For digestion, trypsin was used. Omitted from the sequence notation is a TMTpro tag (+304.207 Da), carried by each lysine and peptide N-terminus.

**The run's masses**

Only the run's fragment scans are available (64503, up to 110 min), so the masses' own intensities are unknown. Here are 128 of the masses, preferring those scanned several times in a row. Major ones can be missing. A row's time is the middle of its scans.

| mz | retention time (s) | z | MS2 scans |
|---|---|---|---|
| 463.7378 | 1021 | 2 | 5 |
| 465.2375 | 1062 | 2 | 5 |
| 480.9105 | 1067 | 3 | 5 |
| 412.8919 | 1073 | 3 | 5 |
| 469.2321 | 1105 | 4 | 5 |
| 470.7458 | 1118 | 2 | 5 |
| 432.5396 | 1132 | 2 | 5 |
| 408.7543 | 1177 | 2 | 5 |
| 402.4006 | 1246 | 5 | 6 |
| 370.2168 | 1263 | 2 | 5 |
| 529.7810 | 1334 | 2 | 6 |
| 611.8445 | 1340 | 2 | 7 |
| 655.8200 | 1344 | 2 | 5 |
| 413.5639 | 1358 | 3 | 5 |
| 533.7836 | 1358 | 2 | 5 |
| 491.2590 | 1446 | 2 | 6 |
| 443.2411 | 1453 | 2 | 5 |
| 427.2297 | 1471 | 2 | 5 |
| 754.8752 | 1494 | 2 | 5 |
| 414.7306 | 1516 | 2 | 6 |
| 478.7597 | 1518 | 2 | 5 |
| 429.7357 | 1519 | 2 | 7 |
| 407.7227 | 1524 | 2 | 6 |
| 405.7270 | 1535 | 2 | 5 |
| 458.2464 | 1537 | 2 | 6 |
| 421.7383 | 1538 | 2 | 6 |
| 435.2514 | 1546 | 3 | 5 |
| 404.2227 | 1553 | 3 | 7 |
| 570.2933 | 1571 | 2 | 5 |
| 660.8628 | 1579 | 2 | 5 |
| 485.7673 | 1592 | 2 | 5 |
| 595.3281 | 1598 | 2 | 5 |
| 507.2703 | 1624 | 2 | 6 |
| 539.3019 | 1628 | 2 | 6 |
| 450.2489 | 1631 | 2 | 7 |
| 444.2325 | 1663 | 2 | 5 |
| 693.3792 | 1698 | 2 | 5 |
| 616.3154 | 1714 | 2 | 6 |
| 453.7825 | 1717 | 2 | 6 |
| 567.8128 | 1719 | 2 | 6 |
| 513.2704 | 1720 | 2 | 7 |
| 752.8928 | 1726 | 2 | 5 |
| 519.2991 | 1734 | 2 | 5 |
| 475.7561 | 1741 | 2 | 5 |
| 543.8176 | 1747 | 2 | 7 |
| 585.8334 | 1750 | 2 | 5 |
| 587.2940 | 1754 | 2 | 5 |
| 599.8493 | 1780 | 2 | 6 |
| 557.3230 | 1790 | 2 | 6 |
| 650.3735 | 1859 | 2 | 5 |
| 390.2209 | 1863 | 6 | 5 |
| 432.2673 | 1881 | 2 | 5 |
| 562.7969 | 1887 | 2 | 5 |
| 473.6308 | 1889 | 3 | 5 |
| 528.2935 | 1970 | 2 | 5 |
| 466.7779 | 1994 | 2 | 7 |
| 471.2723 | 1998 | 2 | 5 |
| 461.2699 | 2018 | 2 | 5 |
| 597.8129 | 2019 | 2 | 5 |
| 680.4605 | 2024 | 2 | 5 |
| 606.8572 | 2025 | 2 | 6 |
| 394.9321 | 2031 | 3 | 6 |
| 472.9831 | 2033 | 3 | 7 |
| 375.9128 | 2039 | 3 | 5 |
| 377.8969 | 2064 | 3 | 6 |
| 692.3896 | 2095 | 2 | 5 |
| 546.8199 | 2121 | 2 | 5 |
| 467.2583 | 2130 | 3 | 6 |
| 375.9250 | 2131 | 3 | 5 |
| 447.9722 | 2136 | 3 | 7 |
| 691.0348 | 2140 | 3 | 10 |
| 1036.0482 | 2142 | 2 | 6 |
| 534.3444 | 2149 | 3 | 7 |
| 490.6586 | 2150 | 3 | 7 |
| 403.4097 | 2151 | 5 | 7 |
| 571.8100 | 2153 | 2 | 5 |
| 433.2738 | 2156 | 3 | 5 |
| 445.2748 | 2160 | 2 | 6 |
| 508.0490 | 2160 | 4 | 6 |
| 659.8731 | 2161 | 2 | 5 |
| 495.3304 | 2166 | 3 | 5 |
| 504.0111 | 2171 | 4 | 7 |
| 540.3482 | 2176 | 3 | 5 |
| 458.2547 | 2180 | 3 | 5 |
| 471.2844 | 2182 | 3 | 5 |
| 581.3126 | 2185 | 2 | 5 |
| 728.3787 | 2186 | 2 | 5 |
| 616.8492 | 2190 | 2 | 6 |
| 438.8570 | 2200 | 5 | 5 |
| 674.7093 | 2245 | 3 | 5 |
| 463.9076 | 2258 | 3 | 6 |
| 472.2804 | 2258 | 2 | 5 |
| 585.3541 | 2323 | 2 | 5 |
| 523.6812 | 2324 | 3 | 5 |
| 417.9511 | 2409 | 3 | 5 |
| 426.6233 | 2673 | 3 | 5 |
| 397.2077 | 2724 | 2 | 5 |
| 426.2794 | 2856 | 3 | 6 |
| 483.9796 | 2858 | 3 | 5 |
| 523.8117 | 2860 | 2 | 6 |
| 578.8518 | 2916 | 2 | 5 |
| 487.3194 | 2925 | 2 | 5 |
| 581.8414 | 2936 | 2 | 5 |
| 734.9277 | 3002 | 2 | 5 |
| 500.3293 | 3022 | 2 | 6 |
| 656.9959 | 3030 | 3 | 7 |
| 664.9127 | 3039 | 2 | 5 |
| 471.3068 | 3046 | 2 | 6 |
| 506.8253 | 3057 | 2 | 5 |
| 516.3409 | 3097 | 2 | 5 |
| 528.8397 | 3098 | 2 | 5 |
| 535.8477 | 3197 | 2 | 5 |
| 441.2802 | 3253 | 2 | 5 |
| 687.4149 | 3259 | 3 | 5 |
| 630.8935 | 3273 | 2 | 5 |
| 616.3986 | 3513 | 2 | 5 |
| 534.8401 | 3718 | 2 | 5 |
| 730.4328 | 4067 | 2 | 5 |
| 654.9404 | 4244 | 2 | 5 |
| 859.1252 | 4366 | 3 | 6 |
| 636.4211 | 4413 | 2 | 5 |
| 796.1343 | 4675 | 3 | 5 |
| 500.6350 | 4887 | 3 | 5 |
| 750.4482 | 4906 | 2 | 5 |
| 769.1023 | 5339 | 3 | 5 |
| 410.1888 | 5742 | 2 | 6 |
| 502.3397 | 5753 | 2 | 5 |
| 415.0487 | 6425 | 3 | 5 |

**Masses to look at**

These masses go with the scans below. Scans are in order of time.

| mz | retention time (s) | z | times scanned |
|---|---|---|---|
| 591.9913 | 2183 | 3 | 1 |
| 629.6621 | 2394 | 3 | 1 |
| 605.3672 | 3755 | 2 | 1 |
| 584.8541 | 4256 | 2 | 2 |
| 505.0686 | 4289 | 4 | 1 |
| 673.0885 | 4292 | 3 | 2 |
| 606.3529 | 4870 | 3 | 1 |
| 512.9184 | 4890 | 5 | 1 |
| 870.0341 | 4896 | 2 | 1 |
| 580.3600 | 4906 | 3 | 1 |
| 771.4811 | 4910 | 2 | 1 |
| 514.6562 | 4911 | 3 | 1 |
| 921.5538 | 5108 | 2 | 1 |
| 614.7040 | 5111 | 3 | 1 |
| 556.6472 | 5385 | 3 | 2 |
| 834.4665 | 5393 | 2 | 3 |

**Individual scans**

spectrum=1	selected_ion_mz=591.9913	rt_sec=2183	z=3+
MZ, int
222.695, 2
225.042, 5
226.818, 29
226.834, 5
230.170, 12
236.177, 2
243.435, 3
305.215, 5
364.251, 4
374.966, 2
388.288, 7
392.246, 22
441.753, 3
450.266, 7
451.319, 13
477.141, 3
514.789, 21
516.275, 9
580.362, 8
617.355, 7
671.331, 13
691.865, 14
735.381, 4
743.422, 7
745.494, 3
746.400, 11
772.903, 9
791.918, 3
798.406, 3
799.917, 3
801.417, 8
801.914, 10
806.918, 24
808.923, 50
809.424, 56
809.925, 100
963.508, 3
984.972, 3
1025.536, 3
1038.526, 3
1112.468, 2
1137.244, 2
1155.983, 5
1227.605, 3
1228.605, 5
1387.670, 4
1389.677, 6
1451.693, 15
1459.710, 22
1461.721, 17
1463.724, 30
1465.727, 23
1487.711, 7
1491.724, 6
Sequences that fit:
- SPQEERYEK, almost certain, 99%
Assigned peaks: 451.319 y1, 580.362 y2, 743.422 y3, 450.266 y4++, 514.789 y5++, 691.865 y8++, 392.246 b1, 617.355 b3, 746.400 b4, 516.275 b6++, 441.753 y4-NH3++, 364.251 a1, 305.215 cleaved tag

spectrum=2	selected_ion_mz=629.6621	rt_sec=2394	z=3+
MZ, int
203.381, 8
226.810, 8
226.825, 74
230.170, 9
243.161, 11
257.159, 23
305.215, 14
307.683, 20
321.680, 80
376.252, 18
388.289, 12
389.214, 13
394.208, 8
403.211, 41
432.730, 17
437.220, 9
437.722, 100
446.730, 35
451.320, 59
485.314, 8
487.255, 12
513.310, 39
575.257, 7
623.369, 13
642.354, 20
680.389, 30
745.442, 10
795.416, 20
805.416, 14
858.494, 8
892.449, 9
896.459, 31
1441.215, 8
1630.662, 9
Sequences that fit:
- AHEYSVTDGGDK, almost certain, 99%
Assigned peaks: 451.320 y1, 623.369 y3, 680.389 y4, 795.416 y5, 896.459 y6, 376.252 b1, 513.310 b2, 257.159 b2++, 642.354 b3, 321.680 b3++, 805.416 b4, 403.211 b4++, 892.449 b5, 446.730 b5++, 394.208 b4-H2O++, 437.722 b5-H2O++, 487.255 b6-H2O++, 485.314 a2, 305.215 cleaved tag

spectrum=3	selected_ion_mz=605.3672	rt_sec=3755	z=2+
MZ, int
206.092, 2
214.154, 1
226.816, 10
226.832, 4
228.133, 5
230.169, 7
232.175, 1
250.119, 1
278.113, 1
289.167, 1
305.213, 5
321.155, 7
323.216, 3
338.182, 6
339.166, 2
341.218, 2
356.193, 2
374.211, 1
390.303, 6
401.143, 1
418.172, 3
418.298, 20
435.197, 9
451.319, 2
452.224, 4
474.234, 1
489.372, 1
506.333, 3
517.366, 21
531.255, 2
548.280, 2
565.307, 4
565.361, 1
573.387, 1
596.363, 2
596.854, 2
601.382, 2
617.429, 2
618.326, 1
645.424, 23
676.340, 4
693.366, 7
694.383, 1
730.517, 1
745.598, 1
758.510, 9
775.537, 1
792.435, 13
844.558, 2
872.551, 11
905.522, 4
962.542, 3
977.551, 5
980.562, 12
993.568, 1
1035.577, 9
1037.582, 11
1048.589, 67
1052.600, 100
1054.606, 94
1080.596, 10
Sequences that fit:
- LVQLNYR, almost certain, 99%
Assigned peaks: 338.182 y2, 452.224 y3, 565.307 y4, 693.366 y5, 792.435 y6, 418.298 b1, 517.366 b2, 645.424 b3, 758.510 b4, 872.551 b5, 321.155 y2-NH3, 435.197 y3-NH3, 548.280 y4-NH3, 676.340 y5-NH3, 390.303 a1, 489.372 a2, 617.429 a3, 730.517 a4, 844.558 a5, 596.363 p-H2O++, 596.854 p-NH3++, 341.218 VQL internal, 356.193 QLN internal, 305.213 cleaved tag

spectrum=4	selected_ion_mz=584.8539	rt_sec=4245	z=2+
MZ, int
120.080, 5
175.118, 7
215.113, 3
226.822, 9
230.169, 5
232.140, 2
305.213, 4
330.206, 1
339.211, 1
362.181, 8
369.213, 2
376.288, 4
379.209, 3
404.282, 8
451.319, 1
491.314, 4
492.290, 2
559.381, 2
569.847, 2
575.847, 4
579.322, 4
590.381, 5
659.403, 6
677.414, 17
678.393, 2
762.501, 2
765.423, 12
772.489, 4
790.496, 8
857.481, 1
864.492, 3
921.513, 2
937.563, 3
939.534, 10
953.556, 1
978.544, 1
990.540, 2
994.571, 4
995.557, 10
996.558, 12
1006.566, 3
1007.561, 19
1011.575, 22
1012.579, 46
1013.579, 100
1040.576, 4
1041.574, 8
Sequences that fit:
- VSVSIFGR, almost certain, 99%
Assigned peaks: 175.118 y1, 232.140 y2, 379.209 y3, 492.290 y4, 579.322 y5, 678.393 y6, 765.423 y7, 404.282 b1, 491.314 b2, 590.381 b3, 677.414 b4, 790.496 b5, 937.563 b6, 215.113 y2-NH3, 362.181 y3-NH3, 659.403 b4-H2O, 772.489 b5-H2O, 376.288 a1, 762.501 a5, 575.847 p-H2O++, 120.080 imm. F, 305.213 cleaved tag

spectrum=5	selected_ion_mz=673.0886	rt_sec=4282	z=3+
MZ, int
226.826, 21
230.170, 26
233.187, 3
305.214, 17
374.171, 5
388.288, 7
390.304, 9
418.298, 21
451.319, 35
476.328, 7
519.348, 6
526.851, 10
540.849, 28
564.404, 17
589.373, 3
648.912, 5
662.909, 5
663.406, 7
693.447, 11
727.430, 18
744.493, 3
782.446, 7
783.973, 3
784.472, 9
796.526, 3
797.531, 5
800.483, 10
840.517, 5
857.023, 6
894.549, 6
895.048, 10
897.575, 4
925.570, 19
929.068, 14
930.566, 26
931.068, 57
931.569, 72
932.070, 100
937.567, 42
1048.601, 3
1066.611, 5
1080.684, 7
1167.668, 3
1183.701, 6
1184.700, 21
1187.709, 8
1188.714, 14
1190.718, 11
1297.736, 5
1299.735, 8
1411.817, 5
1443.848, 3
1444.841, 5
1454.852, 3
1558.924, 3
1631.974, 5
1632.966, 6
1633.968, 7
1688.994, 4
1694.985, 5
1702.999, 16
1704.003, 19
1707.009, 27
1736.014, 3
Sequences that fit:
- LTKEPFEIK, almost certain, 99%
Assigned peaks: 451.319 y1, 564.404 y2, 693.447 y3, 840.517 y4, 937.567 y5, 1066.611 y6, 800.483 y8++, 418.298 b1, 519.348 b2, 476.328 b3++, 1080.684 b4, 540.849 b4++, 589.373 b5++, 662.909 b6++, 727.430 b7++, 783.973 b8++, 1048.601 y6-H2O, 390.304 a1, 374.171 EPF internal, 305.214 cleaved tag, 663.406 b6++ 13C

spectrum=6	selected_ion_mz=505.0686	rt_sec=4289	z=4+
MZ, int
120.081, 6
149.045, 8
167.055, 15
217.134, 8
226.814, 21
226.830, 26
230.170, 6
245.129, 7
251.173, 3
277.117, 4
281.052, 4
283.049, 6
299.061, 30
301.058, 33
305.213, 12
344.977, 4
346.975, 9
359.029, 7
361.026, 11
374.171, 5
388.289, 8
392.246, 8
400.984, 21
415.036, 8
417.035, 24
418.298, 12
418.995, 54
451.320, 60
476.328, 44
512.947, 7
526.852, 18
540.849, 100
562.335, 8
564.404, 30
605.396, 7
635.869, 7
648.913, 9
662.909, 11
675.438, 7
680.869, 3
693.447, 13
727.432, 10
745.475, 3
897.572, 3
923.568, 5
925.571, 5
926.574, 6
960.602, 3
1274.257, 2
Same neutral mass as scan 5, at another charge and at about the same time. Recurring here: that scan's b1, b3++, b4++, b6++, b7++, y1, y2 and y3.
Sequences that fit:
- LTKEPFEIK, almost certain, 99%
Assigned peaks: 451.320 y1, 564.404 y2, 693.447 y3, 418.298 b1, 476.328 b3++, 540.849 b4++, 662.909 b6++, 727.432 b7++, 675.438 y3-H2O, 217.134 PF-CO internal, 245.129 PF internal, 277.117 FE internal, 374.171 EPF internal, 120.081 imm. F, 305.213 cleaved tag

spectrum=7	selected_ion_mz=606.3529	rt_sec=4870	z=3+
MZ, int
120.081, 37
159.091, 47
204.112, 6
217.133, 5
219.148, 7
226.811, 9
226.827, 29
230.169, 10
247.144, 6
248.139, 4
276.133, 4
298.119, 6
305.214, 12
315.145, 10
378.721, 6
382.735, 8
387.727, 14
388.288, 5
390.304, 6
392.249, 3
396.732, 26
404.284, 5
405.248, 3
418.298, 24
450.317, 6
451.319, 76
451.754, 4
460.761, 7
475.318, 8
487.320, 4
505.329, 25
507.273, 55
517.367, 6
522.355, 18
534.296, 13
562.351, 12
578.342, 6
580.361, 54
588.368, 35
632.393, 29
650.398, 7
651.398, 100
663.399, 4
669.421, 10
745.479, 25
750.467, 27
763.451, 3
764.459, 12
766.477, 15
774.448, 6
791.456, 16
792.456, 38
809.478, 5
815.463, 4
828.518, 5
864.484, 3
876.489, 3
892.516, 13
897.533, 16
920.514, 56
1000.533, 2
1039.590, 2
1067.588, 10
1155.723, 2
Sequences that fit:
- ISTWQFVAEK, almost certain, 99%
Assigned peaks: 451.319 y1, 580.361 y2, 651.398 y3, 750.467 y4, 897.533 y5, 418.298 b1, 505.329 b2, 792.456 b4, 920.514 b5, 1067.588 b6, 562.351 y2-H2O, 487.320 b2-H2O, 588.368 b3-H2O, 774.448 b4-H2O, 390.304 a1, 764.459 a4, 892.516 a5, 1039.590 a6, 219.148 FV-CO internal, 247.144 FV internal, 248.139 QF-CO internal, 276.133 QF internal, 315.145 WQ internal, 120.081 imm. F, 159.091 imm. W, 305.214 cleaved tag

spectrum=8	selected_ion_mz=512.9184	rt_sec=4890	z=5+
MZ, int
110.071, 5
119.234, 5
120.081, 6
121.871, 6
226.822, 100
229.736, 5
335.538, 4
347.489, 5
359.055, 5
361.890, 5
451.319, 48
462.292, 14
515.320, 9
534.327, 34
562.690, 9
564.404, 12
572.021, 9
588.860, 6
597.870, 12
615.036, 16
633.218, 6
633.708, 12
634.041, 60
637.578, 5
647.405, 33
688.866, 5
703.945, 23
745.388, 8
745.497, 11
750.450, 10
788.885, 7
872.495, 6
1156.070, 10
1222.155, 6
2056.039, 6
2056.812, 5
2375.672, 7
Sequences that fit:
- DKAISAVIHGLEGPIK, almost certain, 99%
Assigned peaks: 451.319 y1, 564.404 y2, 462.292 b3++, 597.870 b6++, 647.405 b7++, 703.945 b8++, 515.320 b9+++, 534.327 b10+++, 572.021 b11+++, 615.036 b12+++, 634.041 b13+++, 588.860 b6-H2O++, 110.071 imm. H

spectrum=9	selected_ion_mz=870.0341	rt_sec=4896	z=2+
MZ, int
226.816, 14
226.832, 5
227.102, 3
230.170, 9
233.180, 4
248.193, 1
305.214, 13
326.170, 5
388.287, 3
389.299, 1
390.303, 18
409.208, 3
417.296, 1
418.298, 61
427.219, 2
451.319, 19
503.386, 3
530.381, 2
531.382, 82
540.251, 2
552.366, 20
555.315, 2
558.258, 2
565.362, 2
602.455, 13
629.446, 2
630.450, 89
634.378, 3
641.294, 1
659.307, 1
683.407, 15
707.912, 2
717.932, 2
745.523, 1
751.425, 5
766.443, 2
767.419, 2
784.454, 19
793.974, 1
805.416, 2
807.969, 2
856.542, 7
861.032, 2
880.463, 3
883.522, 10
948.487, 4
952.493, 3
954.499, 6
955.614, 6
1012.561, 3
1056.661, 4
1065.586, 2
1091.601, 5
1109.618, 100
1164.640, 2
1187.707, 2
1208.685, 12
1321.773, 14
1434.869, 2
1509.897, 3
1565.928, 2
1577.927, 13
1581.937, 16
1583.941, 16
Sequences that fit:
- ILVPEVTMTK, almost certain, 99%
Assigned peaks: 451.319 y1, 552.366 y2, 683.407 y3, 784.454 y4, 883.522 y5, 1012.561 y6, 1109.618 y7, 555.315 y7++, 1208.685 y8, 1321.773 y9, 418.298 b1, 531.382 b2, 630.450 b3, 856.542 b5, 955.614 b6, 1056.661 b7, 1187.707 b8, 766.443 y4-H2O, 1091.601 y7-H2O, 390.303 a1, 503.386 a2, 602.455 a3, 861.032 p-H2O++, 227.102 PE internal, 326.170 VPE internal, 427.219 PEVT internal, 558.258 PEVTM internal, 659.307 PEVTMT internal, 305.214 cleaved tag

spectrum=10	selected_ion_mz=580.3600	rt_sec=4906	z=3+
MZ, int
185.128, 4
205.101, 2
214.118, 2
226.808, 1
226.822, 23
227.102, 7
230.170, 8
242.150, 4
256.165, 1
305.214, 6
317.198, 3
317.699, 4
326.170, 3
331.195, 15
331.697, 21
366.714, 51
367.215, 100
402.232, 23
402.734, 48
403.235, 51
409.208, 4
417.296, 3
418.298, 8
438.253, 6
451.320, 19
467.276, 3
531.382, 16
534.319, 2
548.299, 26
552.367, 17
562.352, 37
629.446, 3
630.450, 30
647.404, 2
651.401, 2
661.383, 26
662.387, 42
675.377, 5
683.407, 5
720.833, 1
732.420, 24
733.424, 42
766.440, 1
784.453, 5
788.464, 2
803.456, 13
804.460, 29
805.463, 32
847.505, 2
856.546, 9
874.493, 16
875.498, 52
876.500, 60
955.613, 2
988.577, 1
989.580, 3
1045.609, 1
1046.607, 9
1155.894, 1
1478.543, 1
The same neutral mass as scan 9, in a different charge state and at about the same time. Recurring here: that scan's b2, b3, b5, b6, y1, y2, y3 and y4.
Sequences that fit:
- ILVPEVTMTK, highly likely, 90%
Assigned peaks: 451.320 y1, 552.367 y2, 683.407 y3, 784.453 y4, 661.383 y9++, 418.298 b1, 531.382 b2, 630.450 b3, 856.546 b5, 955.613 b6, 766.440 y4-H2O, 305.214 cleaved tag

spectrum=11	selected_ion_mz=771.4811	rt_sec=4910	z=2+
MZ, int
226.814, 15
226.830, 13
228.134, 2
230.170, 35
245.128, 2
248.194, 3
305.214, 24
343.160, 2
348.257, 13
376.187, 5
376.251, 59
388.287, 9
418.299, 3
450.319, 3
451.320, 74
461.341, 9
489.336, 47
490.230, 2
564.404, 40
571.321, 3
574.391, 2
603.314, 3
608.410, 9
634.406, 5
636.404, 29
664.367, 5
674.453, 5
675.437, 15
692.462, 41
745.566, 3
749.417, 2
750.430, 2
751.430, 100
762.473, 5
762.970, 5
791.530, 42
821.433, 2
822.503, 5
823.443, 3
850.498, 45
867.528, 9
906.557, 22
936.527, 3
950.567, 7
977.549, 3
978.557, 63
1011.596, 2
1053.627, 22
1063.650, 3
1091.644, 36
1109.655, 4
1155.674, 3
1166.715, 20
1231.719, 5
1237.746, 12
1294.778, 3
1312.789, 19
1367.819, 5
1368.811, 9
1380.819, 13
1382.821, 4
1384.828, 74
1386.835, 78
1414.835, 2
Sequences that fit:
- ALFDVQIK, almost certain, 99%
Assigned peaks: 451.320 y1, 564.404 y2, 692.462 y3, 791.530 y4, 906.557 y5, 1053.627 y6, 1166.715 y7, 376.251 b1, 489.336 b2, 636.404 b3, 751.430 b4, 850.498 b5, 978.557 b6, 1091.644 b7, 674.453 y3-H2O, 675.437 y3-NH3, 348.257 a1, 461.341 a2, 608.410 a3, 822.503 a5, 950.567 a6, 1063.650 a7, 762.473 p-H2O++, 762.970 p-NH3++, 228.134 VQ internal, 343.160 DVQ internal, 376.187 LFD internal, 490.230 FDVQ internal, 305.214 cleaved tag

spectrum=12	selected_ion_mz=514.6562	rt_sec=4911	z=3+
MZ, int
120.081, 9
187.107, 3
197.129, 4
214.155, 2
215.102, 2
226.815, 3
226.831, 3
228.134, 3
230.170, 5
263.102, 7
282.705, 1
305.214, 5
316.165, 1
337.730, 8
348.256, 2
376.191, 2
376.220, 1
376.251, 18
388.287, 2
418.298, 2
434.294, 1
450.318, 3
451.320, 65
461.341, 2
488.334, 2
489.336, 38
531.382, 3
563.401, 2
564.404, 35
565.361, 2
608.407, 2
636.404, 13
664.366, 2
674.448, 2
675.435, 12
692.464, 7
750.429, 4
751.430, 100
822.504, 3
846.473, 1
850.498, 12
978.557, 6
The same neutral mass as scan 11, in a different charge state and at about the same time. The peaks in common include that scan's b2, b3, b4, b5, b6, y1, y2 and y3.
Sequences that fit:
- ALFDVQIK, almost certain, 99%
Assigned peaks: 451.320 y1, 564.404 y2, 282.705 y2++, 692.464 y3, 376.251 b1, 489.336 b2, 636.404 b3, 751.430 b4, 850.498 b5, 978.557 b6, 434.294 y1-NH3, 674.448 y3-H2O, 675.435 y3-NH3, 348.256 a1, 461.341 a2, 608.407 a3, 822.504 a5, 187.107 DV-CO internal, 215.102 DV internal, 228.134 VQ internal, 263.102 FD internal, 120.081 imm. F, 305.214 cleaved tag

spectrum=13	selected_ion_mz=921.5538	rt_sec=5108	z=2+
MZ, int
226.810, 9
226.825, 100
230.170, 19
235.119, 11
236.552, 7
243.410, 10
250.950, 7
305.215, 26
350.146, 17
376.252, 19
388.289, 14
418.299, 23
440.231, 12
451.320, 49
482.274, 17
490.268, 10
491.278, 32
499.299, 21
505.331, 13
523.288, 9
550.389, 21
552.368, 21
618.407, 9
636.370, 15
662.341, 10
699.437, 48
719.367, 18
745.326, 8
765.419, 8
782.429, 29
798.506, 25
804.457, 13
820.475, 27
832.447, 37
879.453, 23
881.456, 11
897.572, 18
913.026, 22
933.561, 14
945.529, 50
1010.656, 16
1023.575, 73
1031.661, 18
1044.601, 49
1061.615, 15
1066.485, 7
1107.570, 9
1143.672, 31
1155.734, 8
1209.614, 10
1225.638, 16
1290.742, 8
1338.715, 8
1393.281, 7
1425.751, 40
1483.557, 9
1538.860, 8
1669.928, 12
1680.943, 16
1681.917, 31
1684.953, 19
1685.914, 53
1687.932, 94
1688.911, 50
Sequences that fit:
- ADGNGLLVVFTK, almost certain, 99%
Assigned peaks: 451.320 y1, 552.368 y2, 699.437 y3, 798.506 y4, 897.572 y5, 1010.656 y6, 376.252 b1, 491.278 b2, 662.341 b4, 719.367 b5, 832.447 b6, 945.529 b7, 1044.601 b8, 1143.672 b9, 1290.742 b10, 804.457 a6, 305.215 cleaved tag

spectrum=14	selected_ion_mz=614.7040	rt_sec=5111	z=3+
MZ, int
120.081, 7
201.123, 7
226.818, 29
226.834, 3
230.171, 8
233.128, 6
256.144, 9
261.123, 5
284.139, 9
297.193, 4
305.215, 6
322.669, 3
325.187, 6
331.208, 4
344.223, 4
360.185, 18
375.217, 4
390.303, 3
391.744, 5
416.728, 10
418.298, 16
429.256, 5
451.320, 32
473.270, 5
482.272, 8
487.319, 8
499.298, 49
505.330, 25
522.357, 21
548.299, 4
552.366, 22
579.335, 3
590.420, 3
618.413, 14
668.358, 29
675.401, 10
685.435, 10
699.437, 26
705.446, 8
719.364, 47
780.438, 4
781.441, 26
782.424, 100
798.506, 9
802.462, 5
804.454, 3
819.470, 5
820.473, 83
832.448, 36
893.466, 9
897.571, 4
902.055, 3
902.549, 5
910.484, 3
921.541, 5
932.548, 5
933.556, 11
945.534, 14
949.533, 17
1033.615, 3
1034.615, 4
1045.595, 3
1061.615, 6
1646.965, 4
The same neutral mass as scan 13, in a different charge state and at about the same time. Recurring here: scan 13's b5, b6, b7, y1, y2, y3, y4 and y5.
Sequences that fit:
- ADGNGLLVVFTK, almost certain, 99%
Assigned peaks: 451.320 y1, 552.366 y2, 699.437 y3, 798.506 y4, 897.571 y5, 548.299 b3, 719.364 b5, 832.448 b6, 945.534 b7, 473.270 b2-H2O, 804.454 a6, 120.081 imm. F, 305.215 cleaved tag
Probably mixed in: LSLSDLQPWPAGVR [z=3] - 331.208 y3, 499.298 y5, 505.330 b2, 618.413 b3, 705.446 b4, 820.473 b5, 910.484 y8, 933.556 b6, 1061.615 b7

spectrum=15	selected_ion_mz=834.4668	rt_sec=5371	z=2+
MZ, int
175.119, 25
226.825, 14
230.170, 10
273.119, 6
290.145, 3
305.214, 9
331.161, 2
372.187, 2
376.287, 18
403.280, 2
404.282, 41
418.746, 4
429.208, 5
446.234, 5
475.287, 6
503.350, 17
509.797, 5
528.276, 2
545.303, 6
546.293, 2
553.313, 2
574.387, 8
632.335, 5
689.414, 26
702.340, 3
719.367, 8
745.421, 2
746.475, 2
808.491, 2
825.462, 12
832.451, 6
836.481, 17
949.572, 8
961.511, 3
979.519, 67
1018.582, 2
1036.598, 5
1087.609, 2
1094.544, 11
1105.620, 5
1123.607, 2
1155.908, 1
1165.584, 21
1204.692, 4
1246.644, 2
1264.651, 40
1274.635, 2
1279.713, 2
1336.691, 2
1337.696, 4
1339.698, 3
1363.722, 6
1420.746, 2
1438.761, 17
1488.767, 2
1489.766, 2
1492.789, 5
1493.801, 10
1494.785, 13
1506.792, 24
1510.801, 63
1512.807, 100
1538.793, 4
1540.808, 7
Sequences that fit:
- VVADFLSSVGVDR, almost certain, 99%
Assigned peaks: 175.119 y1, 290.145 y2, 446.234 y4, 545.303 y5, 632.335 y6, 719.367 y7, 832.451 y8, 979.519 y9, 1094.544 y10, 1165.584 y11, 1264.651 y12, 404.282 b1, 503.350 b2, 574.387 b3, 689.414 b4, 836.481 b5, 949.572 b6, 1036.598 b7, 1279.713 b10, 1493.801 b12, 273.119 y2-NH3, 372.187 y3-NH3, 429.208 y4-NH3, 528.276 y5-NH3, 702.340 y7-NH3, 961.511 y9-H2O, 1246.644 y12-H2O, 1018.582 b7-H2O, 1105.620 b8-H2O, 1204.692 b9-H2O, 376.287 a1, 808.491 a5, 825.462 p-H2O++, 331.161 SSVG internal, 305.214 cleaved tag

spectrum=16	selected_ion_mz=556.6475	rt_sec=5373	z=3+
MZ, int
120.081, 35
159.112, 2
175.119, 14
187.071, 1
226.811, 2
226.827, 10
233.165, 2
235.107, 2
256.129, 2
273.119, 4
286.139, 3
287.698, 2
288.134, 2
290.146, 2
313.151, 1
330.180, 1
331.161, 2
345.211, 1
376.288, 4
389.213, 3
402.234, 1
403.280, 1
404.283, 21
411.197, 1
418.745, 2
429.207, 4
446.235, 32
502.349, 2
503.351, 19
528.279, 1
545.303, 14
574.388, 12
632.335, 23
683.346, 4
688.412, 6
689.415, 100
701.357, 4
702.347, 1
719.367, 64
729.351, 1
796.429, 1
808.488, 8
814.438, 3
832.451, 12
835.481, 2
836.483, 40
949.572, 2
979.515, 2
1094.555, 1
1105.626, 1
Same neutral mass as scan 15, in a different charge state and at about the same time. The peaks in common include scan 15's y2, y4, y5, y6, y7, y8, y9 and y10.
Sequences that fit:
- VVADFLSSVGVDR, almost certain, 99%
Assigned peaks: 175.119 y1, 290.146 y2, 389.213 y3, 446.235 y4, 545.303 y5, 632.335 y6, 719.367 y7, 832.451 y8, 979.515 y9, 1094.555 y10, 404.283 b1, 503.351 b2, 574.388 b3, 689.415 b4, 836.483 b5, 949.572 b6, 273.119 y2-NH3, 429.207 y4-NH3, 528.279 y5-NH3, 701.357 y7-H2O, 702.347 y7-NH3, 814.438 y8-H2O, 1105.626 b8-H2O, 376.288 a1, 808.488 a5, 187.071 AD internal, 286.139 VAD internal, 331.161 SSVG internal, 120.081 imm. F

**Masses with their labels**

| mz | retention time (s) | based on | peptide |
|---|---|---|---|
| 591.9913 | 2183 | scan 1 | SPQEERYEK |
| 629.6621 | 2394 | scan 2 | AHEYSVTDGGDK |
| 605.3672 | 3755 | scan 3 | LVQLNYR |
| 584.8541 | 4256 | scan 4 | VSVSIFGR |
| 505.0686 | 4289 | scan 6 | LTKEPFEIK |
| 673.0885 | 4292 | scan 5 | LTKEPFEIK |
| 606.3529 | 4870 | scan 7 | ISTWQFVAEK |
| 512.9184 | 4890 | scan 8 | DKAISAVIHGLEGPIK |
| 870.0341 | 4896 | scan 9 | ILVPEVTMTK |
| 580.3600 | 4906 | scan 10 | ILVPEVTMTK |
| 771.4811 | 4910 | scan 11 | ALFDVQIK |
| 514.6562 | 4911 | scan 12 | ALFDVQIK |
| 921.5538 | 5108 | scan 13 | ADGNGLLVVFTK |
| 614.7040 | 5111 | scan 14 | ADGNGLLVVFTK |
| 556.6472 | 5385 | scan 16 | VVADFLSSVGVDR |
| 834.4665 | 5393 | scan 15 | VVADFLSSVGVDR |